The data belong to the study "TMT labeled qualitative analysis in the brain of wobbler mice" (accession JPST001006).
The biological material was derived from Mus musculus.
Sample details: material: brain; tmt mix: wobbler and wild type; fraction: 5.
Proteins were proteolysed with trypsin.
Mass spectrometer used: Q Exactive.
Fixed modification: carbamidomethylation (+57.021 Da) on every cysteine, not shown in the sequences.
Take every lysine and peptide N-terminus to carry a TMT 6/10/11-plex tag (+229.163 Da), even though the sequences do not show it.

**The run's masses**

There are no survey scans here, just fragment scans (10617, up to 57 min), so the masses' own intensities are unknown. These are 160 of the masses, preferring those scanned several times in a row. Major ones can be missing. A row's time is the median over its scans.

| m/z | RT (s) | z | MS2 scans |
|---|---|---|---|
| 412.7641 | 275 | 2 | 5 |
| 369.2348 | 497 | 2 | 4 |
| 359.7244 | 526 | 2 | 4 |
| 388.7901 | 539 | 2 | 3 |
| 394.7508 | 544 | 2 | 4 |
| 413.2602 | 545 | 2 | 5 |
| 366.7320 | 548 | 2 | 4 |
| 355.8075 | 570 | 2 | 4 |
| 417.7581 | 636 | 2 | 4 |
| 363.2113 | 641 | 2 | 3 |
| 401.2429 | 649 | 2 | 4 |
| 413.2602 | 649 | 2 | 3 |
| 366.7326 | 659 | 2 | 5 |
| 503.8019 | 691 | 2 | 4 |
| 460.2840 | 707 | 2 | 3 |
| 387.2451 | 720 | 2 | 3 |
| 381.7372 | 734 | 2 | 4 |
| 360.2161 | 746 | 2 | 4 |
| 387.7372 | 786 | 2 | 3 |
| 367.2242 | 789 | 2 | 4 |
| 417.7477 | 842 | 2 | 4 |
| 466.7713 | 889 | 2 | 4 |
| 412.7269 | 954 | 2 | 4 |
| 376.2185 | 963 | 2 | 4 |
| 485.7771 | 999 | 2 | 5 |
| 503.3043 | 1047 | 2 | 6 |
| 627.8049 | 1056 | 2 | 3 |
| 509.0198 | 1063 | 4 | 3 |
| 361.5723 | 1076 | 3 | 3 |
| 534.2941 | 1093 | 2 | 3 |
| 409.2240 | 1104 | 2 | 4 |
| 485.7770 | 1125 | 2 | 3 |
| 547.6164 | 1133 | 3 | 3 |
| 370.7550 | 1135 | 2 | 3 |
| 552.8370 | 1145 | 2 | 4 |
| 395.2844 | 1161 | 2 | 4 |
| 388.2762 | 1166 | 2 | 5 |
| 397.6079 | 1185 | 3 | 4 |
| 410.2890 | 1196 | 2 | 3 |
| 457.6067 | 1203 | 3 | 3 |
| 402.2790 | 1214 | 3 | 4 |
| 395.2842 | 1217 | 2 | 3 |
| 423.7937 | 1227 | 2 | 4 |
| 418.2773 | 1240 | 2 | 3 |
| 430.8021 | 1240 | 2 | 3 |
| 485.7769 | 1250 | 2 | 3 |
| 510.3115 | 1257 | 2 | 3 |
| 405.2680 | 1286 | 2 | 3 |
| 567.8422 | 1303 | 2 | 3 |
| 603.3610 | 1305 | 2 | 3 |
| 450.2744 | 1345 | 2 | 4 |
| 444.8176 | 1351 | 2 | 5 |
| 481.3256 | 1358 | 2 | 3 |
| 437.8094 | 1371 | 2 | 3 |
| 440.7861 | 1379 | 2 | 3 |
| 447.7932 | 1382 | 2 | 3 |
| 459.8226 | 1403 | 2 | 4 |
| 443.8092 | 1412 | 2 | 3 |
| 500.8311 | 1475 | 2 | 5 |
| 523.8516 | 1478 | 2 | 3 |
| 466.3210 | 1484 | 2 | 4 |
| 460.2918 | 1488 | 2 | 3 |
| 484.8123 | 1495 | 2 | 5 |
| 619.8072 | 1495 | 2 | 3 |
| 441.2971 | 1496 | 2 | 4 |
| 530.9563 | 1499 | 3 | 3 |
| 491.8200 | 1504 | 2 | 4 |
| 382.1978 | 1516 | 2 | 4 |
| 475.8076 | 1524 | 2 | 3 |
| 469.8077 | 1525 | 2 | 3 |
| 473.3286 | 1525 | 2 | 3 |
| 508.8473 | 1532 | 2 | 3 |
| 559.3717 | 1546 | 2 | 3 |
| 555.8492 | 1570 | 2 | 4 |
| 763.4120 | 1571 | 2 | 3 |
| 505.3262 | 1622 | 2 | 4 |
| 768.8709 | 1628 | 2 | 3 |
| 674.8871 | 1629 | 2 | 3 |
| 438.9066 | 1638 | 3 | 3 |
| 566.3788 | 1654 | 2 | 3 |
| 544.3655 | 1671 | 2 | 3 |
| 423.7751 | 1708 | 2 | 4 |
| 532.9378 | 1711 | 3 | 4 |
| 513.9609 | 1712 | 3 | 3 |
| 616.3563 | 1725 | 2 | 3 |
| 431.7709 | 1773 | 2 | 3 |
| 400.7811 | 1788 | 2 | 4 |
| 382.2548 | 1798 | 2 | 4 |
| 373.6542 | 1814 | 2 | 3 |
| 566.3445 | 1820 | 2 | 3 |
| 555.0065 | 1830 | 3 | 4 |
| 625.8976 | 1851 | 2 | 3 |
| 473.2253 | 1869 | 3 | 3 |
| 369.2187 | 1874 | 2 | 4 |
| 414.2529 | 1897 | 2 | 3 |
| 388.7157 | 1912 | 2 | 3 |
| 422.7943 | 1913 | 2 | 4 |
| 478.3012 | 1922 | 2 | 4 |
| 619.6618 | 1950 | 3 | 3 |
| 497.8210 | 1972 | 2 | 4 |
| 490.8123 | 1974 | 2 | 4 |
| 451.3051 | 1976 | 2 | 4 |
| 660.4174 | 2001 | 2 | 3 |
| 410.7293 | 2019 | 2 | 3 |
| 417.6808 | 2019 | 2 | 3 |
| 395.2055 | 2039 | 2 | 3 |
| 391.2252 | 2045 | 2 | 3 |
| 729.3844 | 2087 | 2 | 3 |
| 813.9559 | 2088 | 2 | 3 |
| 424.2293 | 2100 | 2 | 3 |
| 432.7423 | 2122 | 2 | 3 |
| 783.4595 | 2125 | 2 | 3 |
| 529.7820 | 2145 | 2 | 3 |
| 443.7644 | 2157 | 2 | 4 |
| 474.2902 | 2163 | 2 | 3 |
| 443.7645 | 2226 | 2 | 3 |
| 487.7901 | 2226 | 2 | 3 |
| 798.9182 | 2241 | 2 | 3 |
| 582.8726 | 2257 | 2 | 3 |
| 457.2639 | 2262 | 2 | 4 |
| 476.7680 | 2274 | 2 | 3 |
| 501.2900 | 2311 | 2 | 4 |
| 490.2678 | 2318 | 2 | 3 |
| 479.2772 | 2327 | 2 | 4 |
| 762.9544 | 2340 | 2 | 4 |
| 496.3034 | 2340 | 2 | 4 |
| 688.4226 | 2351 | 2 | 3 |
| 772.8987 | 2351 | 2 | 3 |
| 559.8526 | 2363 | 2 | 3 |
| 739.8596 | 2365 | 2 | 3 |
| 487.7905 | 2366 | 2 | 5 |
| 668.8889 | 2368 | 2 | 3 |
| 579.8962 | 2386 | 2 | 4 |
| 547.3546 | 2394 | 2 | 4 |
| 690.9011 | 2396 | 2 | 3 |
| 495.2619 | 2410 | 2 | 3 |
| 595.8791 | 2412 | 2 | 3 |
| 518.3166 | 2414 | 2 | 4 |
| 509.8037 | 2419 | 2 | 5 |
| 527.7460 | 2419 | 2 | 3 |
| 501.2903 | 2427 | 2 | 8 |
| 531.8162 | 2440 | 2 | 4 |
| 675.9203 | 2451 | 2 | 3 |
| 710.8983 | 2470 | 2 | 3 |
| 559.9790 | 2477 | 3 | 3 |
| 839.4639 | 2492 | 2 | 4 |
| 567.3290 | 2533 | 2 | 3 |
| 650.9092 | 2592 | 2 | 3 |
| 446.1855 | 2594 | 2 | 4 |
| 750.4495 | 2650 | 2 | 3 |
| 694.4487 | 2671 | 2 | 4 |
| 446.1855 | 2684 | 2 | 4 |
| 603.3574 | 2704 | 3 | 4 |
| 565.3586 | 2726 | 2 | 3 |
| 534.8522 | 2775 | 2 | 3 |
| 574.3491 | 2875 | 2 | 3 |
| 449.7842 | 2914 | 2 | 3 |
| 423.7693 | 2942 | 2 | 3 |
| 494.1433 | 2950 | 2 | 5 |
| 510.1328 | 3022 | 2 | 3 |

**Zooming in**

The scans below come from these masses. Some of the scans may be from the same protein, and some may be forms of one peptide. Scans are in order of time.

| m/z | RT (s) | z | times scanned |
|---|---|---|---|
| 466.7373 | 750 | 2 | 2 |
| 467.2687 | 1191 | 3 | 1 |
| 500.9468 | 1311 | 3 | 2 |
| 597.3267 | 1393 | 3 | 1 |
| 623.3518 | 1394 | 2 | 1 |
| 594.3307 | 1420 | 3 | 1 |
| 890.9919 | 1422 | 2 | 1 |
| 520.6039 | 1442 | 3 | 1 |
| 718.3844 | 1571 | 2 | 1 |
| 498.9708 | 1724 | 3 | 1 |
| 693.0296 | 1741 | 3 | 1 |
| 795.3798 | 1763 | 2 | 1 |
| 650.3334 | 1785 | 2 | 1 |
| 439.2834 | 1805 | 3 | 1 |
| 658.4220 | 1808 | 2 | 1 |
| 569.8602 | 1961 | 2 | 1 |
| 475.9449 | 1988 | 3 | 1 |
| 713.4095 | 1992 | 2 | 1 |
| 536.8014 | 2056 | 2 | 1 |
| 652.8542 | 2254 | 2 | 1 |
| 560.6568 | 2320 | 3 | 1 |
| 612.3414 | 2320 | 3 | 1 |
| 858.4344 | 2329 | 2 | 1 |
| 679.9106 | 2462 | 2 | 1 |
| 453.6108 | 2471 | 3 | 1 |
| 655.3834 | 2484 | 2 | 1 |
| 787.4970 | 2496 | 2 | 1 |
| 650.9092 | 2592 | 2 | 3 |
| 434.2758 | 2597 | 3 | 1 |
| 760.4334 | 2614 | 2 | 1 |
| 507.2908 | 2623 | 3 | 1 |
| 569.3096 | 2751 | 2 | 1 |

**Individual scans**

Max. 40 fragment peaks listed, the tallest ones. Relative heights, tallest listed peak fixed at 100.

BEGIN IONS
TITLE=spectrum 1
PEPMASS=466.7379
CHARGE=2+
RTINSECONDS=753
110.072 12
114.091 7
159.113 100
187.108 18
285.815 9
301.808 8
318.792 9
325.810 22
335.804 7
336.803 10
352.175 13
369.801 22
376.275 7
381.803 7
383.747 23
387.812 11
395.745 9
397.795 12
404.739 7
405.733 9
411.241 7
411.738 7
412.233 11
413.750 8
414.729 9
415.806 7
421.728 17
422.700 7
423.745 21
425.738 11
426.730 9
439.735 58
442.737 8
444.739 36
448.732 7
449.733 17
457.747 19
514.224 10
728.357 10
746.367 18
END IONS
Matched peaks: nothing assigned
Top hit: no reliable match

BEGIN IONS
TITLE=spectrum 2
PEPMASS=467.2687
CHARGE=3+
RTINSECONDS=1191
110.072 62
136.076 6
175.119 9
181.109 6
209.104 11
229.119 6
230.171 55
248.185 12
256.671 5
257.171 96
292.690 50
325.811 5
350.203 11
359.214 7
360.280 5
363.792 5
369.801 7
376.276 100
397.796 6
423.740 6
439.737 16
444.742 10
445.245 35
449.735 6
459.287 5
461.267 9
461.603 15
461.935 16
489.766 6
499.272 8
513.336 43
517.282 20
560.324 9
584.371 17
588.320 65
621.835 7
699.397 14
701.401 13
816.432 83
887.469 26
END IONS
Matched peaks:
| m/z | ion |
|---|---|
| 376.276 | y1 +K |
| 513.336 | y2 +H |
| 257.171 | y2²⁺ |
| 584.371 | y3 +A |
| 292.690 | y3²⁺ |
| 699.397 | y4 +D |
| 350.203 | y4²⁺ |
| 359.214 | b1 +E |
| 517.282 | b3 +GT |
| 588.320 | b4 +A |
| 701.401 | b5 +L |
| 816.432 | b6 +D |
| 887.469 | b7 +A |
| 499.272 | b3-H2O |
| 560.324 | a4 |
| 461.267 | precursor-H2O³⁺ |
| 181.109 | internal AH-CO |
| 209.104 | internal AH |
| 229.119 | internal LD |
| 110.072 | Imm-H |
| 230.171 | tag ion |
| 461.603 | precursor-H2O³⁺ iso1 |
| 461.935 | precursor-H2O³⁺ iso2 |
Top hit: EGTALDAHK
Confidence: confident

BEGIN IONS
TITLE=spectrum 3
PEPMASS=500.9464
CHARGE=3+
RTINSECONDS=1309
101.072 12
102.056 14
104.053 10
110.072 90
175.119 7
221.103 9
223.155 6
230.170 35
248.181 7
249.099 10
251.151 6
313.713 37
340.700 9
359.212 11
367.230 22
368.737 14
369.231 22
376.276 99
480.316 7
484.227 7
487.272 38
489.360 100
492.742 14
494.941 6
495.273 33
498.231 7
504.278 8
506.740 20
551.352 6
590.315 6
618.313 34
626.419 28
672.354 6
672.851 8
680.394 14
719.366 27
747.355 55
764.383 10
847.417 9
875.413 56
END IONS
Matched peaks:
| m/z | ion |
|---|---|
| 376.276 | y1 +K |
| 489.360 | y2 +L |
| 626.419 | y3 +H |
| 313.713 | y3²⁺ |
| 359.212 | b1 +E |
| 487.272 | b2 +Q |
| 618.313 | b3 +M |
| 747.355 | b4 +E |
| 875.413 | b5 +Q |
| 506.740 | b6²⁺ +H |
| 369.231 | y4-NH3²⁺ |
| 498.231 | b6-NH3²⁺ |
| 590.315 | a3 |
| 847.417 | a5 |
| 494.941 | precursor-H2O³⁺ |
| 495.273 | precursor-NH3³⁺ |
| 223.155 | internal HL-CO |
| 251.151 | internal HL |
| 101.072 | Imm-Q |
| 102.056 | Imm-E |
| 104.053 | Imm-M |
| 110.072 | Imm-H |
| 230.170 | tag ion |
Top hit: EQMEQHLK
Confidence: confident
Apparently also in the isolation window: HIAEVSQEVTR [z=3] - y1 175.119, b2 480.316, y4 504.278, b3 551.352, b4 680.394, y6 719.366

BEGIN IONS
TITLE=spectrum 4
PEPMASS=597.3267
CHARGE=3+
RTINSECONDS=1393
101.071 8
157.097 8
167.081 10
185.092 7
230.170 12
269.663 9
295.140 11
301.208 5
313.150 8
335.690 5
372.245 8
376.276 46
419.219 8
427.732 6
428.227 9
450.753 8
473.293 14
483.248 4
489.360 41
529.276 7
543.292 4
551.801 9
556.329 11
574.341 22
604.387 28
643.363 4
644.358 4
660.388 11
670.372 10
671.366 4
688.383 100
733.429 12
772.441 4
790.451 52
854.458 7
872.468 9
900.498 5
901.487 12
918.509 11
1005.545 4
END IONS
Matched peaks:
| m/z | ion |
|---|---|
| 376.276 | y1 +K |
| 489.360 | y2 +L |
| 604.387 | y3 +D |
| 733.429 | y4 +E |
| 790.451 | y5 +G |
| 918.509 | y6 +Q |
| 1005.545 | y7 +S |
| 551.801 | y8²⁺ +P |
| 301.208 | b1 +A |
| 372.245 | b2 +A |
| 473.293 | b3 +T |
| 574.341 | b4 +T |
| 688.383 | b5 +N |
| 872.468 | b7 +PS |
| 772.441 | y5-H2O |
| 900.498 | y6-H2O |
| 901.487 | y6-NH3 |
| 450.753 | y6-H2O²⁺ |
| 543.292 | y8-NH3²⁺ |
| 556.329 | b4-H2O |
| 670.372 | b5-H2O |
| 854.458 | b7-H2O |
| 660.388 | a5 |
| 157.097 | internal PS-CO |
| 167.081 | internal PS-H2O |
| 185.092 | internal PS |
| 295.140 | internal TNP-H2O |
| 313.150 | internal TNP |
| 101.071 | Imm-Q |
| 230.170 | tag ion |
Top hit: AATTNPSQGEDLK
Confidence: confident

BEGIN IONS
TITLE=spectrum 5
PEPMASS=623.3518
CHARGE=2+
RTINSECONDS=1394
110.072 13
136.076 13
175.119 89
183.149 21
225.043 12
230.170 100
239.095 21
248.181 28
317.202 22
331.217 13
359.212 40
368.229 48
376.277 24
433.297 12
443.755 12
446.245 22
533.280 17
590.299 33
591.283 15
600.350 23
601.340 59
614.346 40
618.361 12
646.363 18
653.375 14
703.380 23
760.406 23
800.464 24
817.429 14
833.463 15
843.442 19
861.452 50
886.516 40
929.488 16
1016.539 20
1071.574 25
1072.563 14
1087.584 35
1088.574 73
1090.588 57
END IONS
Matched peaks:
| m/z | ion |
|---|---|
| 175.119 | y1 +R |
| 600.350 | y6 |
| 800.464 | y8 +SI |
| 929.488 | y9 +E |
| 317.202 | b1 +S |
| 446.245 | b2 +E |
| 533.280 | b3 +S |
| 646.363 | b4 +I |
| 703.380 | b5 +G |
| 760.406 | b6 +G |
| 861.452 | b7 +T |
| 1071.574 | b9 +PI |
| 368.229 | y3-NH3 |
| 843.442 | b7-H2O |
| 833.463 | a7 |
| 614.346 | precursor-H2O²⁺ |
| 230.170 | tag ion |
Top hit: SESIGGTPIR
Confidence: confident

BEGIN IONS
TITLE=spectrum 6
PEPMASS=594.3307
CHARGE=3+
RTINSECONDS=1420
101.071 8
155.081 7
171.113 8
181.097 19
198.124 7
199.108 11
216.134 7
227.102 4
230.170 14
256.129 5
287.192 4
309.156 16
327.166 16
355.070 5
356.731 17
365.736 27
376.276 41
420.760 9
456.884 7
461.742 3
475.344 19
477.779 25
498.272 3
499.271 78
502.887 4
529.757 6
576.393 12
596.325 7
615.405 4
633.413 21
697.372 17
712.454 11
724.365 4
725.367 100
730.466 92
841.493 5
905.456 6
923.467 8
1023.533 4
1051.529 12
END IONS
Matched peaks:
| m/z | ion |
|---|---|
| 376.276 | y1 +K |
| 475.344 | y2 +V |
| 576.393 | y3 +T |
| 633.413 | y4 +G |
| 730.466 | y5 +P |
| 365.736 | y5²⁺ |
| 287.192 | b1 +G |
| 499.271 | b3 +PD |
| 596.325 | b4 +P |
| 725.367 | b5 +E |
| 923.467 | b7 +PT |
| 1051.529 | b8 +Q |
| 615.405 | y4-H2O |
| 712.454 | y5-H2O |
| 356.731 | y5-H2O²⁺ |
| 841.493 | y6-NH3 |
| 420.760 | y6-H2O²⁺ |
| 905.456 | b7-H2O |
| 697.372 | a5 |
| 1023.533 | a8 |
| 155.081 | internal PG |
| 171.113 | internal PT-CO |
| 181.097 | internal PT-H2O |
| 199.108 | internal PT |
| 227.102 | internal PE |
| 256.129 | internal PGT |
| 309.156 | internal PTQ-H2O |
| 327.166 | internal PTQ |
| 101.071 | Imm-Q |
| 230.170 | tag ion |
Top hit: GPDPEPTQPGTVK
Confidence: confident

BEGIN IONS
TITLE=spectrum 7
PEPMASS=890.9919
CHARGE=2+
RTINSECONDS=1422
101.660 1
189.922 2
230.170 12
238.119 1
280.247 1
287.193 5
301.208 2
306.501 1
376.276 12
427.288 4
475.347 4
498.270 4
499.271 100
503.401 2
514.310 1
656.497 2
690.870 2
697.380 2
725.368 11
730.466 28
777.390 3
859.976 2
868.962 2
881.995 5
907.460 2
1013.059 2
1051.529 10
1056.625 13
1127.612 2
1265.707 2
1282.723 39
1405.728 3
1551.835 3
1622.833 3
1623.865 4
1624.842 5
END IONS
The same neutral mass as scan 6, in a different charge state and at about the same time. The peaks in common include scan 6's b1, b3, b5, b8, y1, y2 and y5.
Matched peaks:
| m/z | ion |
|---|---|
| 376.276 | y1 +K |
| 475.347 | y2 +V |
| 730.466 | y5 +PGT |
| 1056.625 | y8 +PTQ |
| 1282.723 | y10 +PE |
| 287.193 | b1 +G |
| 499.271 | b3 +PD |
| 725.368 | b5 +PE |
| 1051.529 | b8 +PTQ |
| 1405.728 | b12 |
| 1265.707 | y10-NH3 |
| 690.870 | y11-NH3²⁺ |
| 881.995 | precursor-H2O²⁺ |
| 230.170 | tag ion |
Top hit: GPDPEPTQPGTVK
Confidence: confident

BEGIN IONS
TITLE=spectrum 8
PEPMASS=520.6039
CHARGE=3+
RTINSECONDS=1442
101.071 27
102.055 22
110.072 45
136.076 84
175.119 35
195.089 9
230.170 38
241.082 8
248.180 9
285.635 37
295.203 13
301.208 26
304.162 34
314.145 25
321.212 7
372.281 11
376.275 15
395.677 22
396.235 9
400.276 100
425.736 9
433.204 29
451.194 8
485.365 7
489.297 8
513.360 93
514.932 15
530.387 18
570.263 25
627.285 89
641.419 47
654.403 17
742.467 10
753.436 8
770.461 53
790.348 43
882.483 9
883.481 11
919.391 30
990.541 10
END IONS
Matched peaks:
| m/z | ion |
|---|---|
| 175.119 | y1 +R |
| 304.162 | y2 +E |
| 433.204 | y3 +E |
| 570.263 | y4 +H |
| 285.635 | y4²⁺ |
| 627.285 | y5 +G |
| 314.145 | y5²⁺ |
| 790.348 | y6 +Y |
| 395.677 | y6²⁺ |
| 919.391 | y7 +E |
| 301.208 | b1 +A |
| 400.276 | b2 +V |
| 513.360 | b3 +L |
| 641.419 | b4 +Q |
| 770.461 | b5 +E |
| 990.541 | b7 +YG |
| 451.194 | y7-H2O²⁺ |
| 753.436 | b5-NH3 |
| 372.281 | a2 |
| 485.365 | a3 |
| 742.467 | a5 |
| 514.932 | precursor-NH3³⁺ |
| 195.089 | internal GH |
| 101.071 | Imm-Q |
| 102.055 | Imm-E |
| 110.072 | Imm-H |
| 136.076 | Imm-Y |
| 230.170 | tag ion |
Top hit: AVLQEYGHEER
Confidence: confident

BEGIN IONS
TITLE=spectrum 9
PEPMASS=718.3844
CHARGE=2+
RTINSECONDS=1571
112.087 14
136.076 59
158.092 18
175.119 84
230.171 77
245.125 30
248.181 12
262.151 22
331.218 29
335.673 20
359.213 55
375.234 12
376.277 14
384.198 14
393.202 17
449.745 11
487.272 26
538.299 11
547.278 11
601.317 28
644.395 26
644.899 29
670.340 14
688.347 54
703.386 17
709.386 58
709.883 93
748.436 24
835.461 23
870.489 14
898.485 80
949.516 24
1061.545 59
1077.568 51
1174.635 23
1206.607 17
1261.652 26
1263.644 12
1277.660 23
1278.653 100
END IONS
Matched peaks:
| m/z | ion |
|---|---|
| 175.119 | y1 +R |
| 262.151 | y2 +S |
| 375.234 | y3 +I |
| 538.299 | y4 +Y |
| 748.436 | y6 +PI |
| 835.461 | y7 +S |
| 949.516 | y8 +N |
| 1077.568 | y9 +Q |
| 359.213 | b1 +E |
| 487.272 | b2 +Q |
| 601.317 | b3 +N |
| 688.347 | b4 +S |
| 898.485 | b6 +PI |
| 1061.545 | b7 +Y |
| 1174.635 | b8 +I |
| 1261.652 | b9 +S |
| 158.092 | y1-NH3 |
| 245.125 | y2-NH3 |
| 670.340 | b4-H2O |
| 331.218 | a1 |
| 870.489 | a6 |
| 709.386 | precursor-H2O²⁺ |
| 709.883 | precursor-NH3²⁺ |
| 112.087 | Imm-R-NH3 |
| 136.076 | Imm-Y |
| 230.171 | tag ion |
Top hit: EQNSPIYISR
Confidence: confident

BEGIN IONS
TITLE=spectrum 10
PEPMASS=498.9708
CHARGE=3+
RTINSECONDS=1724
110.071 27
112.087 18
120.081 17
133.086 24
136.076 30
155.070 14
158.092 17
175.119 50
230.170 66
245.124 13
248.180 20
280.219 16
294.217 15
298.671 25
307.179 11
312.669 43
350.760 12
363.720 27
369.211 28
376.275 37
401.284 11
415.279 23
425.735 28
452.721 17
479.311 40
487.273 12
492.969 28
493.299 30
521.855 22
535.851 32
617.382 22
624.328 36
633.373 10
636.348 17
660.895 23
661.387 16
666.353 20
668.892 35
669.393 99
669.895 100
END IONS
Matched peaks:
| m/z | ion |
|---|---|
| 175.119 | y1 +R |
| 666.353 | y5 |
| 294.217 | b1²⁺ +K |
| 350.760 | b2²⁺ +L |
| 415.279 | b3²⁺ +E |
| 479.311 | b4²⁺ +Q |
| 535.851 | b5²⁺ +L |
| 617.382 | b6²⁺ +Y |
| 660.895 | b7²⁺ +S |
| 158.092 | y1-NH3 |
| 245.124 | y2-NH3 |
| 492.969 | precursor-H2O³⁺ |
| 493.299 | precursor-NH3³⁺ |
| 112.087 | Imm-R-NH3 |
| 136.076 | Imm-Y |
| 230.170 | tag ion |
Top hit: KLEQLYSR
Confidence: confident

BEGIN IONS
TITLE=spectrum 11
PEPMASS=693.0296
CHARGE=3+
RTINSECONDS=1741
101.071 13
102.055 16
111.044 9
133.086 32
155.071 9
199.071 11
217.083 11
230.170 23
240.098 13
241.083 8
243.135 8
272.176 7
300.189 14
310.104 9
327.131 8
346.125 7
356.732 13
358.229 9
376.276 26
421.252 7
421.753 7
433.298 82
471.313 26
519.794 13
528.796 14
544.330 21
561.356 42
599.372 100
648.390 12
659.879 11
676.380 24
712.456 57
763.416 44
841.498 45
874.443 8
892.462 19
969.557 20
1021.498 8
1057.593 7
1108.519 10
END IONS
Matched peaks:
| m/z | ion |
|---|---|
| 376.276 | y1 +K |
| 433.298 | y2 +G |
| 561.356 | y3 +Q |
| 676.380 | y4 +D |
| 763.416 | y5 +S |
| 892.462 | y6 +E |
| 1021.498 | y7 +E |
| 358.229 | b2 +GA |
| 471.313 | b3 +L |
| 599.372 | b4 +Q |
| 712.456 | b5 +I |
| 841.498 | b6 +E |
| 969.557 | b7 +Q |
| 544.330 | y3-NH3 |
| 874.443 | y6-H2O |
| 199.071 | internal SE-H2O |
| 217.083 | internal SE |
| 243.135 | internal IE |
| 346.125 | internal SEE |
| 101.071 | Imm-Q |
| 102.055 | Imm-E |
| 230.170 | tag ion |
Top hit: GALQIEQSEESDQGK
Confidence: confident

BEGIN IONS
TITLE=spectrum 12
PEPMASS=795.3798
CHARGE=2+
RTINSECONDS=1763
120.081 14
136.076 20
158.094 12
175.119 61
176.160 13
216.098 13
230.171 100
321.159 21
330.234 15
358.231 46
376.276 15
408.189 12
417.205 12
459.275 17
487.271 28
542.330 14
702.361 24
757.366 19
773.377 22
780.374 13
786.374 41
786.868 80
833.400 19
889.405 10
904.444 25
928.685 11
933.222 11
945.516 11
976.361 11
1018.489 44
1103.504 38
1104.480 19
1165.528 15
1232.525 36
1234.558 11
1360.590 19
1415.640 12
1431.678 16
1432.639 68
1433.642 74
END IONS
Matched peaks:
| m/z | ion |
|---|---|
| 175.119 | y1 +R |
| 757.366 | y6 |
| 1103.504 | y9 +TNM |
| 1232.525 | y10 +E |
| 358.231 | b1 +Q |
| 487.271 | b2 +E |
| 702.361 | b4 +TN |
| 833.400 | b5 +M |
| 904.444 | b6 +A |
| 1018.489 | b7 +N |
| 1165.528 | b8 +F |
| 1415.640 | b10 +SY |
| 158.094 | y1-NH3 |
| 321.159 | y2-NH3 |
| 408.189 | y3-NH3 |
| 1234.558 | b9-H2O |
| 330.234 | a1 |
| 459.275 | a2 |
| 786.374 | precursor-H2O²⁺ |
| 786.868 | precursor-NH3²⁺ |
| 216.098 | internal TN |
| 120.081 | Imm-F |
| 136.076 | Imm-Y |
| 230.171 | tag ion |
Top hit: QETNMANFSYR
Confidence: confident

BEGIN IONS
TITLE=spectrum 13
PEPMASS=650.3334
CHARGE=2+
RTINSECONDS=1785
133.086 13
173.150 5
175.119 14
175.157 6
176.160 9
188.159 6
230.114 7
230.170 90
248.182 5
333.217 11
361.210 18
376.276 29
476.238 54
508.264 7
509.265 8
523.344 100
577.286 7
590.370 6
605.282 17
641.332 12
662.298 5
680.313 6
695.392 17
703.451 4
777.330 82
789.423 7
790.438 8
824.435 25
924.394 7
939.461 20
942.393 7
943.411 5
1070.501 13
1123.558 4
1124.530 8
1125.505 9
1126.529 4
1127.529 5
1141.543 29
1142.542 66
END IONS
Matched peaks:
| m/z | ion |
|---|---|
| 376.276 | y1 +K |
| 523.344 | y2 +F |
| 695.392 | y4 +GN[Deamidated] |
| 824.435 | y5 +E |
| 939.461 | y6 +D |
| 361.210 | b1 +M |
| 476.238 | b2 +D |
| 605.282 | b3 +E |
| 662.298 | b4 +G |
| 777.330 | b5 +N[Deamidated] |
| 924.394 | b6 +F |
| 333.217 | a1 |
| 577.286 | a3 |
| 641.332 | precursor-H2O²⁺ |
| 230.170 | tag ion |
Top hit: MDEGN[Deamidated]FK
Confidence: confident

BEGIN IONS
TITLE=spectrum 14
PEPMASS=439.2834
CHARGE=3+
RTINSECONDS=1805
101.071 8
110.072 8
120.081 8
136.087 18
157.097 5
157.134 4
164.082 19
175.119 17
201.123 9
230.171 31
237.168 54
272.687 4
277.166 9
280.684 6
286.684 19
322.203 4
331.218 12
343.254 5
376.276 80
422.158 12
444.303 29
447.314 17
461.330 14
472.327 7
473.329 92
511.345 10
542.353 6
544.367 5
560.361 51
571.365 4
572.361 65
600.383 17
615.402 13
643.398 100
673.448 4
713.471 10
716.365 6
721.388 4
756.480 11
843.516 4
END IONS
Matched peaks:
| m/z | ion |
|---|---|
| 376.276 | y1 +K |
| 473.329 | y2 +P |
| 237.168 | y2²⁺ |
| 560.361 | y3 +S |
| 280.684 | y3²⁺ |
| 673.448 | y4 +I |
| 331.218 | b1 +T |
| 444.303 | b2 +L |
| 572.361 | b3 +Q |
| 643.398 | b4 +A |
| 756.480 | b5 +I |
| 843.516 | b6 +S |
| 542.353 | y3-H2O |
| 544.367 | a3 |
| 615.402 | a4 |
| 201.123 | internal IS |
| 101.071 | Imm-Q |
| 230.171 | tag ion |
Top hit: TLQAISPK
Confidence: confident

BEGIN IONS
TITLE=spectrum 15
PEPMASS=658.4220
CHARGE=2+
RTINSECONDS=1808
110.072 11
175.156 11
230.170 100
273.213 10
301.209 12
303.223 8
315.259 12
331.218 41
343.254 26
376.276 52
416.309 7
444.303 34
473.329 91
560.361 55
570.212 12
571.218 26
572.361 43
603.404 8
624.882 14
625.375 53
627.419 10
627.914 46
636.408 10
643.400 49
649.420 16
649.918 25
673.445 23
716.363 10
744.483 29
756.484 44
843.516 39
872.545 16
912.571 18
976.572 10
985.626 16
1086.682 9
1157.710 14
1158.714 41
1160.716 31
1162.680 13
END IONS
Same neutral mass as scan 14, at another charge and at about the same time. Shared peaks include that scan's b3, b4, b5, b6, y1, y2, y3 and y4.
Matched peaks:
| m/z | ion |
|---|---|
| 376.276 | y1 +K |
| 473.329 | y2 +P |
| 560.361 | y3 +S |
| 673.445 | y4 +I |
| 744.483 | y5 +A |
| 872.545 | y6 +Q |
| 985.626 | y7 +L |
| 331.218 | b1 +T |
| 444.303 | b2 +L |
| 572.361 | b3 +Q |
| 643.400 | b4 +A |
| 756.484 | b5 +I |
| 843.516 | b6 +S |
| 303.223 | a1 |
| 416.309 | a2 |
| 649.420 | precursor-H2O²⁺ |
| 230.170 | tag ion |
| 649.918 | precursor-H2O²⁺ iso1 |
Top hit: TLQAISPK
Confidence: confident

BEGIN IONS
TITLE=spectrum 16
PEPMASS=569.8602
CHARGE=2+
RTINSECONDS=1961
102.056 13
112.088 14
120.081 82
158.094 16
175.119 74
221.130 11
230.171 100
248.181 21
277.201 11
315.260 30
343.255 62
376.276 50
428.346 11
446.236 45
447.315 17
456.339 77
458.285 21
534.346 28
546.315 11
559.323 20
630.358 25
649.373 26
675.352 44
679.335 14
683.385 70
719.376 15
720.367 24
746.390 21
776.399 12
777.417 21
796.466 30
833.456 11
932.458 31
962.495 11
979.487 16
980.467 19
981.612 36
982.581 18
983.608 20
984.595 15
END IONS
Matched peaks:
| m/z | ion |
|---|---|
| 175.119 | y1 +R |
| 683.385 | y7 |
| 796.466 | y8 +L |
| 343.255 | b1 +L |
| 456.339 | b2 +L |
| 158.094 | y1-NH3 |
| 315.260 | a1 |
| 428.346 | a2 |
| 112.088 | Imm-R-NH3 |
| 230.171 | tag ion |
Top hit: LLPPVGTGR
Confidence: probable

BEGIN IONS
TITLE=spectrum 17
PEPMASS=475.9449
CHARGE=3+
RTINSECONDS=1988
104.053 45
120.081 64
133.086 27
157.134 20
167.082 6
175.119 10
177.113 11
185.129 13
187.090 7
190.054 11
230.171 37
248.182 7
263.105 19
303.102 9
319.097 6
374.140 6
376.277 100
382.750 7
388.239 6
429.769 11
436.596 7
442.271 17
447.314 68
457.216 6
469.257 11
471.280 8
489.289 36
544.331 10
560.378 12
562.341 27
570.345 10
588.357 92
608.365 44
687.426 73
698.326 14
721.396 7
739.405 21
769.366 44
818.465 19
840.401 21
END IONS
Matched peaks:
| m/z | ion |
|---|---|
| 376.277 | y1 +K |
| 608.365 | y3 +MT |
| 739.405 | y4 +M |
| 388.239 | b2 +SA |
| 489.289 | b3 +T |
| 588.357 | b4 +V |
| 687.426 | b5 +V |
| 818.465 | b6 +M |
| 721.396 | y4-H2O |
| 471.280 | b3-H2O |
| 570.345 | b4-H2O |
| 104.053 | Imm-M |
| 230.171 | tag ion |
Top hit: SATVVMMTK
Confidence: confident

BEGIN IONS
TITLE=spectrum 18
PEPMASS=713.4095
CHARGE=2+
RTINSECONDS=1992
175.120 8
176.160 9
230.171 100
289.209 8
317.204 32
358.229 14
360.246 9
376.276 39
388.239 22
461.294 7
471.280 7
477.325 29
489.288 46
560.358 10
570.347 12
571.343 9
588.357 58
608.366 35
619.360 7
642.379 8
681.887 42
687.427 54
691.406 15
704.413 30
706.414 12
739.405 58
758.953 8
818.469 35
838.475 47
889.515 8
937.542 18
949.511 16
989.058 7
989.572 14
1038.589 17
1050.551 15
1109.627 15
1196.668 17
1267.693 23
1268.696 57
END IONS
The same neutral mass as scan 17, at another charge and at about the same time. The peaks in common include that scan's b2, b3, b4, b5, b6, y1, y3 and y4.
Matched peaks:
| m/z | ion |
|---|---|
| 376.276 | y1 +K |
| 477.325 | y2 +T |
| 608.366 | y3 +M |
| 739.405 | y4 +M |
| 838.475 | y5 +V |
| 937.542 | y6 +V |
| 1038.589 | y7 +T |
| 1109.627 | y8 +A |
| 317.204 | b1 +S |
| 388.239 | b2 +A |
| 489.288 | b3 +T |
| 588.357 | b4 +V |
| 687.427 | b5 +V |
| 818.469 | b6 +M |
| 949.511 | b7 +M |
| 1050.551 | b8 +T |
| 471.280 | b3-H2O |
| 570.347 | b4-H2O |
| 289.209 | a1 |
| 360.246 | a2 |
| 461.294 | a3 |
| 560.358 | a4 |
| 704.413 | precursor-H2O²⁺ |
| 230.171 | tag ion |
Top hit: SATVVMMTK
Confidence: confident

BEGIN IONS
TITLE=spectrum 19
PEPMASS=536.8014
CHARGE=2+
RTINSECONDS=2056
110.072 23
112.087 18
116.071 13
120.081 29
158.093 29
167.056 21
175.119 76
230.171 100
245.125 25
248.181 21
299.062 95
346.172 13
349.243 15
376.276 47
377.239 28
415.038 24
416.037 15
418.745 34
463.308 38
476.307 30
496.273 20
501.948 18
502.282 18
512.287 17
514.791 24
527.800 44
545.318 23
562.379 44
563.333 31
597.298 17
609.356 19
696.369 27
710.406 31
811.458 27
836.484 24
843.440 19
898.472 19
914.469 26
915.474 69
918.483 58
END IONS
Matched peaks:
| m/z | ion |
|---|---|
| 175.119 | y1 +R |
| 597.298 | y5 |
| 696.369 | y6 +V |
| 377.239 | b1 +F |
| 476.307 | b2 +V |
| 563.333 | b3 +S |
| 710.406 | b4 +F |
| 811.458 | b5 +T |
| 158.093 | y1-NH3 |
| 245.125 | y2-NH3 |
| 346.172 | y3-NH3 |
| 349.243 | a1 |
| 527.800 | precursor-H2O²⁺ |
| 112.087 | Imm-R-NH3 |
| 120.081 | Imm-F |
| 230.171 | tag ion |
Top hit: FVSFTSR
Confidence: confident

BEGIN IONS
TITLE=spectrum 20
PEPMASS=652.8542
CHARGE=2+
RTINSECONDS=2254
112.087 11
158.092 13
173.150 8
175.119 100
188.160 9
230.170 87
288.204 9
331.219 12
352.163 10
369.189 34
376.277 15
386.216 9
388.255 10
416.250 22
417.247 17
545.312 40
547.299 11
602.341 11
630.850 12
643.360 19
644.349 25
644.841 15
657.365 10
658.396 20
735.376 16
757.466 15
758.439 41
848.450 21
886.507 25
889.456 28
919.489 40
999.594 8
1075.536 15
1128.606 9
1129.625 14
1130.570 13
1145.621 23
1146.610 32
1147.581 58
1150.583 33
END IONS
Matched peaks:
| m/z | ion |
|---|---|
| 175.119 | y1 +R |
| 386.216 | y3 +PN |
| 657.365 | y6 +SLA |
| 889.456 | y8 +MT |
| 416.250 | b1 +W |
| 547.299 | b2 +M |
| 735.376 | b4 +TS |
| 848.450 | b5 +L |
| 919.489 | b6 +A |
| 1130.570 | b8 +PN |
| 158.092 | y1-NH3 |
| 369.189 | y3-NH3 |
| 388.255 | a1 |
| 644.349 | precursor-NH3²⁺ |
| 112.087 | Imm-R-NH3 |
| 230.170 | tag ion |
Top hit: WMTSLAPNR
Confidence: confident
Apparently also in the isolation window: TVDLVELER [z=2] - y3 417.247, b3 545.312, b4 658.396, b5 757.466, y6 758.439, b6 886.507, b7 999.594

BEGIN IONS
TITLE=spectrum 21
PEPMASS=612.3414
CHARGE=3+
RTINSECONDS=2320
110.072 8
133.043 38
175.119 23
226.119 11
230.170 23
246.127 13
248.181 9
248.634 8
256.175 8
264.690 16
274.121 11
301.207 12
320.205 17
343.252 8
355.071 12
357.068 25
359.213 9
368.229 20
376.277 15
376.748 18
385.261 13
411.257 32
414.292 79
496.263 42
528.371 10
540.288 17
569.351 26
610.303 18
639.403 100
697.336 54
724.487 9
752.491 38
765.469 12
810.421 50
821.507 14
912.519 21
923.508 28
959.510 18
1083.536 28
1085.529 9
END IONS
Matched peaks:
| m/z | ion |
|---|---|
| 175.119 | y1 +R |
| 496.263 | y4 +PHS |
| 248.634 | y4²⁺ |
| 610.303 | y5 +N |
| 697.336 | y6 +S |
| 810.421 | y7 +L |
| 923.508 | y8 +L |
| 1083.536 | y9 +C |
| 301.207 | b1 +A |
| 414.292 | b2 +L |
| 639.403 | b4 +PQ |
| 752.491 | b5 +I |
| 912.519 | b6 +C |
| 724.487 | a5 |
| 226.119 | internal PQ |
| 246.127 | internal IC-CO |
| 274.121 | internal IC |
| 110.072 | Imm-H |
| 133.043 | Imm-C(cam) |
| 230.170 | tag ion |
Top hit: ALPQICLLSNPHSR
Confidence: confident

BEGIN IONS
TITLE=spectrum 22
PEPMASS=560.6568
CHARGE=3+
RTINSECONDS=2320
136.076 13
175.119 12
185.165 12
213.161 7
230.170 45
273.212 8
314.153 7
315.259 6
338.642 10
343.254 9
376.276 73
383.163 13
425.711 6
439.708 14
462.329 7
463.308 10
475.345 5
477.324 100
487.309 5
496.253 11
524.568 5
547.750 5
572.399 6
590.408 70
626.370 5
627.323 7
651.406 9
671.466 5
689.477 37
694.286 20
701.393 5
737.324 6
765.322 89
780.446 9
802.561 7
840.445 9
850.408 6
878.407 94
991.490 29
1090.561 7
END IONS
Matched peaks:
| m/z | ion |
|---|---|
| 376.276 | y1 +K |
| 477.324 | y2 +T |
| 590.408 | y3 +L |
| 689.477 | y4 +V |
| 802.561 | y5 +I |
| 694.286 | b4 |
| 765.322 | b5 +A |
| 878.407 | b6 +I |
| 991.490 | b7 +I |
| 1090.561 | b8 +V |
| 572.399 | y3-H2O |
| 671.466 | y4-H2O |
| 737.324 | a5 |
| 850.408 | a6 |
| 185.165 | internal IV-CO |
| 213.161 | internal IV |
| 230.170 | tag ion |
Top hit: CCSGAIIVLTK
Confidence: confident

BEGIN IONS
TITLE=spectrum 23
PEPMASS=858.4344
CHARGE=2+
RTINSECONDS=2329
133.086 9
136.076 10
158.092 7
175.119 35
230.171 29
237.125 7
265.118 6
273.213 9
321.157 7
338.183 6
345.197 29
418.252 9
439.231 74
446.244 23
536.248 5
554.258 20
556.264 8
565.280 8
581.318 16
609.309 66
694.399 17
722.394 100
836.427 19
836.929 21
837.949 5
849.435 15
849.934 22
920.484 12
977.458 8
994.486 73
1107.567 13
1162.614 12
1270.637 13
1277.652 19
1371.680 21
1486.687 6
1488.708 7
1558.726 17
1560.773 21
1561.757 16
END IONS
Matched peaks:
| m/z | ion |
|---|---|
| 175.119 | y1 +R |
| 338.183 | y2 +Y |
| 439.231 | y3 +T |
| 554.258 | y4 +D |
| 994.486 | y8 |
| 1107.567 | y9 +I |
| 1270.637 | y10 +Y |
| 1371.680 | y11 +T |
| 345.197 | b1 +D |
| 446.244 | b2 +T |
| 609.309 | b3 +Y |
| 722.394 | b4 +I |
| 1162.614 | b8 |
| 1277.652 | b9 +D |
| 158.092 | y1-NH3 |
| 321.157 | y2-NH3 |
| 536.248 | y4-H2O |
| 977.458 | y8-NH3 |
| 418.252 | a2 |
| 581.318 | a3 |
| 694.399 | a4 |
| 849.435 | precursor-H2O²⁺ |
| 849.934 | precursor-NH3²⁺ |
| 237.125 | internal TY-CO |
| 265.118 | internal TY |
| 556.264 | internal PTIED |
| 136.076 | Imm-Y |
| 230.171 | tag ion |
Top hit: DTYIPTIEDTYR
Confidence: confident

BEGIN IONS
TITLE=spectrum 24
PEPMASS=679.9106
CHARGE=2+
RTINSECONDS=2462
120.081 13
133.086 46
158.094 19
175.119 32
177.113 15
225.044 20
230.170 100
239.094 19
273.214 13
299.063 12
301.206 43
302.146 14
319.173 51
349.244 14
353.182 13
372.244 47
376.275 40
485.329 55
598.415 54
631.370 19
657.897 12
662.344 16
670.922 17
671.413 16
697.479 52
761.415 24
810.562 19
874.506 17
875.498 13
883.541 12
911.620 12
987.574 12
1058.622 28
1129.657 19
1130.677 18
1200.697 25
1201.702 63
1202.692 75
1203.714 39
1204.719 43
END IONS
Matched peaks:
| m/z | ion |
|---|---|
| 175.119 | y1 +R |
| 319.173 | y3 +SG |
| 662.344 | y6 +LTE |
| 761.415 | y7 +V |
| 874.506 | y8 +I |
| 987.574 | y9 +L |
| 1058.622 | y10 +A |
| 301.206 | b1 +A |
| 372.244 | b2 +A |
| 485.329 | b3 +L |
| 598.415 | b4 +I |
| 697.479 | b5 +V |
| 810.562 | b6 +L |
| 911.620 | b7 +T |
| 158.094 | y1-NH3 |
| 302.146 | y3-NH3 |
| 273.214 | a1 |
| 670.922 | precursor-H2O²⁺ |
| 671.413 | precursor-NH3²⁺ |
| 230.170 | tag ion |
Top hit: AALIVLTESGR
Confidence: confident

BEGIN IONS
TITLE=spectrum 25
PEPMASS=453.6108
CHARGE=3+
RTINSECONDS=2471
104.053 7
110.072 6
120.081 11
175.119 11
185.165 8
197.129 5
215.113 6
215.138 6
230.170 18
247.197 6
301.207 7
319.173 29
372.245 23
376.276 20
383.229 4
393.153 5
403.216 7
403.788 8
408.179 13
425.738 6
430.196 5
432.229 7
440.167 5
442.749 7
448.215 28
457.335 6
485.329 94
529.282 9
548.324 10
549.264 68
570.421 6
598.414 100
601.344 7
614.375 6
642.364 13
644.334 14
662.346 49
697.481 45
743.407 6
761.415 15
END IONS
Same neutral mass as scan 24, at another charge and at about the same time. The peaks in common include that scan's b2, b3, b4, b5, y1, y3, y6 and y7.
Matched peaks:
| m/z | ion |
|---|---|
| 175.119 | y1 +R |
| 319.173 | y3 +SG |
| 448.215 | y4 +E |
| 549.264 | y5 +T |
| 662.346 | y6 +L |
| 761.415 | y7 +V |
| 301.207 | b1 +A |
| 372.245 | b2 +A |
| 485.329 | b3 +L |
| 598.414 | b4 +I |
| 697.481 | b5 +V |
| 215.113 | y2-NH3 |
| 644.334 | y6-H2O |
| 743.407 | y7-H2O |
| 457.335 | a3 |
| 570.421 | a4 |
| 197.129 | internal LT-H2O |
| 215.138 | internal LT |
| 230.170 | tag ion |
Top hit: AALIVLTESGR
Confidence: confident

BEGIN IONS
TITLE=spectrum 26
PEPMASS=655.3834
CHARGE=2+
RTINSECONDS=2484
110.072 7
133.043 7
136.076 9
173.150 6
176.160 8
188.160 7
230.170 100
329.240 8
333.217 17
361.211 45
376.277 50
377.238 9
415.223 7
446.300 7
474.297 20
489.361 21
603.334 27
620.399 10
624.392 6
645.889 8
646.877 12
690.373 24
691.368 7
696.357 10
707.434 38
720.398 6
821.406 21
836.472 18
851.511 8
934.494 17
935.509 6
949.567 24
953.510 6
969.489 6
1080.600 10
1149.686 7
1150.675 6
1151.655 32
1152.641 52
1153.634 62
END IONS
Matched peaks:
| m/z | ion |
|---|---|
| 376.277 | y1 +K |
| 489.361 | y2 +I |
| 620.399 | y3 +M |
| 707.434 | y4 +S |
| 836.472 | y5 +E |
| 949.567 | y6 +L |
| 361.211 | b1 +M |
| 474.297 | b2 +L |
| 603.334 | b3 +E |
| 690.373 | b4 +S |
| 821.406 | b5 +M |
| 934.494 | b6 +I |
| 333.217 | a1 |
| 446.300 | a2 |
| 646.877 | precursor-NH3²⁺ |
| 230.170 | tag ion |
Top hit: MLESMIK
Confidence: confident

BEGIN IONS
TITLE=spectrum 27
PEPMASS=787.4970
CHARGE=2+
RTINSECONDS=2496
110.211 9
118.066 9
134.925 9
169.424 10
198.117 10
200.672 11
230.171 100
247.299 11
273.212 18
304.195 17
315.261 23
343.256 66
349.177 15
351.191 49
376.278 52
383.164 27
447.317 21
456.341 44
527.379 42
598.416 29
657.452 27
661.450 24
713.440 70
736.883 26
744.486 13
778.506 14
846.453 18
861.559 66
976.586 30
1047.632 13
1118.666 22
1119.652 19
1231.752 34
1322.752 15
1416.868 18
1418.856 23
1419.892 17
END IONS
Matched peaks:
| m/z | ion |
|---|---|
| 376.278 | y1 +K |
| 447.317 | y2 +A |
| 661.450 | y4 +TL |
| 861.559 | y6 +SI |
| 976.586 | y7 +N[Deamidated] |
| 1047.632 | y8 +A |
| 1118.666 | y9 +A |
| 1231.752 | y10 +I |
| 343.256 | b1 +I |
| 456.341 | b2 +I |
| 527.379 | b3 +A |
| 598.416 | b4 +A |
| 713.440 | b5 +N[Deamidated] |
| 315.261 | a1 |
| 778.506 | precursor-H2O²⁺ |
| 230.171 | tag ion |
Top hit: IIAAN[Deamidated]SITLAK
Confidence: confident

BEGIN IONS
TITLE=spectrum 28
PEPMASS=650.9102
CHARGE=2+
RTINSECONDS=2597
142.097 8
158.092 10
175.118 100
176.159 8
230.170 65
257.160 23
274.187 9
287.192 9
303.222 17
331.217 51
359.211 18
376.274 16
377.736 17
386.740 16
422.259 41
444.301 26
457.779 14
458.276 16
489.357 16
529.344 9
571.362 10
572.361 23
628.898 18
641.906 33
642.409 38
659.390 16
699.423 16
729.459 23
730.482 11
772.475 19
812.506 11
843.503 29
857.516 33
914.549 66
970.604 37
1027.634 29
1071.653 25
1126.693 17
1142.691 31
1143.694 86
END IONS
Matched peaks:
| m/z | ion |
|---|---|
| 175.118 | y1 +R |
| 274.187 | y2 +V |
| 529.344 | y5 +AAI |
| 729.459 | y7 +SL |
| 857.516 | y8 +Q |
| 970.604 | y9 +I |
| 331.217 | b1 +T |
| 444.301 | b2 +I |
| 572.361 | b3 +Q |
| 659.390 | b4 +S |
| 772.475 | b5 +L |
| 914.549 | b7 +AA |
| 1027.634 | b8 +I |
| 1126.693 | b9 +V |
| 158.092 | y1-NH3 |
| 257.160 | y2-NH3 |
| 303.222 | a1 |
| 641.906 | precursor-H2O²⁺ |
| 230.170 | tag ion |
| 642.409 | precursor-H2O²⁺ iso1 |
Top hit: TIQSLAAIVR
Confidence: confident

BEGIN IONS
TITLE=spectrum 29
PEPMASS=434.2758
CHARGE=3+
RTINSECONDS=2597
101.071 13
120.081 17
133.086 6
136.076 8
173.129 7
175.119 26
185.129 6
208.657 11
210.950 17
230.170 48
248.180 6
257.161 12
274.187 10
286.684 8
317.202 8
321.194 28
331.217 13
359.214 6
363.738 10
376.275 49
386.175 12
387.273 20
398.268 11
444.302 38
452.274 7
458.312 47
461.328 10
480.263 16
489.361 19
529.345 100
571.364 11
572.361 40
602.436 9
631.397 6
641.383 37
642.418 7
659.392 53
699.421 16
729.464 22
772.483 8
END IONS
Same neutral mass as scan 28, at another charge and at about the same time. Shared peaks include that scan's b2, b3, b4, b5, y1, y2, y5 and y7.
Matched peaks:
| m/z | ion |
|---|---|
| 175.119 | y1 +R |
| 274.187 | y2 +V |
| 387.273 | y3 +I |
| 458.312 | y4 +A |
| 529.345 | y5 +A |
| 729.464 | y7 +SL |
| 331.217 | b1 +T |
| 444.302 | b2 +I |
| 572.361 | b3 +Q |
| 659.392 | b4 +S |
| 772.483 | b5 +L |
| 257.161 | y2-NH3 |
| 641.383 | b4-H2O |
| 631.397 | a4 |
| 185.129 | internal LA |
| 101.071 | Imm-Q |
| 230.170 | tag ion |
Top hit: TIQSLAAIVR
Confidence: confident

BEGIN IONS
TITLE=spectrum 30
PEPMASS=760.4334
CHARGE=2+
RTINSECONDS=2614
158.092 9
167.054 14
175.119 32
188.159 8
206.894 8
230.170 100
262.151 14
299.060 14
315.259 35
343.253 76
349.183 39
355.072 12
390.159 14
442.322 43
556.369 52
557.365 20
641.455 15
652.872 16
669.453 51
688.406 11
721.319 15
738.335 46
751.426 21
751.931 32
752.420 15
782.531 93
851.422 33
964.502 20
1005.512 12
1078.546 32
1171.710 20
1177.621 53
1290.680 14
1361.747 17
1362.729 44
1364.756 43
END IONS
Matched peaks:
| m/z | ion |
|---|---|
| 175.119 | y1 +R |
| 262.151 | y2 +S |
| 349.183 | y3 +S |
| 738.335 | y6 +PYE |
| 851.422 | y7 +L |
| 964.502 | y8 +I |
| 1078.546 | y9 +N |
| 1177.621 | y10 +V |
| 343.253 | b1 +L |
| 442.322 | b2 +V |
| 556.369 | b3 +N |
| 669.453 | b4 +I |
| 782.531 | b5 +L |
| 158.092 | y1-NH3 |
| 721.319 | y6-NH3 |
| 315.259 | a1 |
| 641.455 | a4 |
| 751.426 | precursor-H2O²⁺ |
| 751.931 | precursor-NH3²⁺ |
| 230.170 | tag ion |
Top hit: LVNILPYESSR
Confidence: confident

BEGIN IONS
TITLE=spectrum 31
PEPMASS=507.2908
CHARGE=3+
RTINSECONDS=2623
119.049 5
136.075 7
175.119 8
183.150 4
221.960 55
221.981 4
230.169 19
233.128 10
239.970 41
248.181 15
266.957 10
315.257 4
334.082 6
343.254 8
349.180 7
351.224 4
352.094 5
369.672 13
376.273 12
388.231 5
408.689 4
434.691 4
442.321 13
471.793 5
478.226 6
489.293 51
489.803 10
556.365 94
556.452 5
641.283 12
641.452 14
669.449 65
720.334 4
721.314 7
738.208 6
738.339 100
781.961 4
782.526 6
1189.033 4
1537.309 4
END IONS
The same neutral mass as scan 30, at another charge and at about the same time. Recurring here: scan 30's b1, b2, b3, b4, b5, y1, y3 and y6.
Matched peaks:
| m/z | ion |
|---|---|
| 175.119 | y1 +R |
| 349.180 | y3 +SS |
| 478.226 | y4 +E |
| 641.283 | y5 +Y |
| 738.339 | y6 +P |
| 369.672 | y6²⁺ |
| 343.254 | b1 +L |
| 442.321 | b2 +V |
| 556.365 | b3 +N |
| 669.449 | b4 +I |
| 782.526 | b5 +L |
| 720.334 | y6-H2O |
| 721.314 | y6-NH3 |
| 315.257 | a1 |
| 641.452 | a4 |
| 136.075 | Imm-Y |
| 230.169 | tag ion |
Top hit: LVNILPYESSR
Confidence: confident

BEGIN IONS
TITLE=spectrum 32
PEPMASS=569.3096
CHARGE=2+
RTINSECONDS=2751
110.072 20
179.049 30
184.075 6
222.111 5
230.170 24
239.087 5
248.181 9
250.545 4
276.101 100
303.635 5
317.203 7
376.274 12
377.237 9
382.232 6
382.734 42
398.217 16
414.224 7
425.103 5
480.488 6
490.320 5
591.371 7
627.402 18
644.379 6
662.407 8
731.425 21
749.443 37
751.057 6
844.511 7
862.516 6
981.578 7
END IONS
Matched peaks:
| m/z | ion |
|---|---|
| 179.049 | y1 +C |
| 276.101 | y2 +P |
| 377.237 | b1 +F |
| 490.320 | b2 +I |
| 591.371 | b3 +T |
| 662.407 | b4 +A |
| 749.443 | b5 +S |
| 862.516 | b6 +L |
| 731.425 | b5-H2O |
| 844.511 | b6-H2O |
| 230.170 | tag ion |
Top hit: FITASLPC
Confidence: confident

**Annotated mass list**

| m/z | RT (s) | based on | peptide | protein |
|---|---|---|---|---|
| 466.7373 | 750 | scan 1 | unknown | - |
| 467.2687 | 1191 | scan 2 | EGTALDAHK | Ngef |
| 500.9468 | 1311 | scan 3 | EQMEQHLK | Acsf2 |
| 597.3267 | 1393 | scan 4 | AATTNPSQGEDLK | Ncam1 |
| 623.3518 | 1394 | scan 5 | SESIGGTPIR | Ptprd |
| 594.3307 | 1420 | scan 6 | GPDPEPTQPGTVK | Ncam1 |
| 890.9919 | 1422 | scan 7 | GPDPEPTQPGTVK | Ncam1 |
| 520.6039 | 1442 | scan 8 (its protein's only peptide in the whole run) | AVLQEYGHEER | Trim32 (rests on one peptide) |
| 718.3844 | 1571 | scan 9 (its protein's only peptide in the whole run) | EQNSPIYISR | Lin7a (or a close relative) (rests on one peptide) |
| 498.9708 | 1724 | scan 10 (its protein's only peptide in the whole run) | KLEQLYSR | Dcun1d2 (rests on one peptide) |
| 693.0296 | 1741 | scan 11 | GALQIEQSEESDQGK | Ptprd |
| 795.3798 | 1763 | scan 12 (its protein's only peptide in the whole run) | QETNMANFSYR | Raph1 (rests on one peptide) |
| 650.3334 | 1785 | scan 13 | MDEGN[Deamidated]FK | Ncam1 |
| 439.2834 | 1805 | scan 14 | TLQAISPK | Ptprs |
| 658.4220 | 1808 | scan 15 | TLQAISPK | Ptprs |
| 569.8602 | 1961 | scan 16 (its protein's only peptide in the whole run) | LLPPVGTGR | Uckl1 (rests on one peptide) |
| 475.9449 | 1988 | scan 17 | SATVVMMTK | Ptprd |
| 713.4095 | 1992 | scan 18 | SATVVMMTK | Ptprd |
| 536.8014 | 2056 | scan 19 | FVSFTSR | Ngef |
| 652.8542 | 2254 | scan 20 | WMTSLAPNR | Ngef |
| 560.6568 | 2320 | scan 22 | CCSGAIIVLTK | Pkm |
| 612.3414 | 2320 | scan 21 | ALPQICLLSNPHSR | Ngef |
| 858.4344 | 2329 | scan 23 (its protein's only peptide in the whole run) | DTYIPTIEDTYR | Diras1 (rests on one peptide) |
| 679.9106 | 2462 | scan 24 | AALIVLTESGR | a variant or close relative of Pkm |
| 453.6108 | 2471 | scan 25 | AALIVLTESGR | a variant or close relative of Pkm |
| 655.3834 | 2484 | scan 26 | MLESMIK | Pkm |
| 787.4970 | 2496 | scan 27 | IIAAN[Deamidated]SITLAK | Impa1 |
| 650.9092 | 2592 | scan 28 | TIQSLAAIVR | Gnao1 |
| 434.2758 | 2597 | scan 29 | TIQSLAAIVR | Gnao1 |
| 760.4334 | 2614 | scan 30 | LVNILPYESSR | Ptprs (or a close relative) |
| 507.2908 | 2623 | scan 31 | LVNILPYESSR | Ptprs (or a close relative) |
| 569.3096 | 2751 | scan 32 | FITASLPC | Ptprs (or a close relative) |

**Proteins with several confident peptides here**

- Scans 2, 19, 20 and 21: 4 peptides of Ephexin-1 (Ngef, Q8CHT1). These scans cover residues 235-248, 437-445, 592-600 and 604-610 of its 710 residues.
- Scans 4, 6, 7 and 13: 3 peptides of Neural cell adhesion molecule 1 (Ncam1, P13595). These scans cover residues 982-994 and 1010-1029 of its 1115 residues.
- Scans 5, 11, 17 and 18: 3 peptides of Receptor-type tyrosine-protein phosphatase delta (Ptprd, Q64487). These scans cover residues 180-204 and 1448-1456 of its 1912 residues.
- Scans 14, 15, 30, 31 and 32: 3 peptides of Isoform 3 of Receptor-type tyrosine-protein phosphatase S (Ptprs, B0V2N1-3). These scans cover residues 600-607, 1250-1257 and 1264-1274 of its 1501 residues. 2 of the peptides could also come from a close relative.
- Scans 22, 24, 25 and 26: 3 peptides of Pyruvate kinase PKM (Pkm, P52480) or of its close relatives.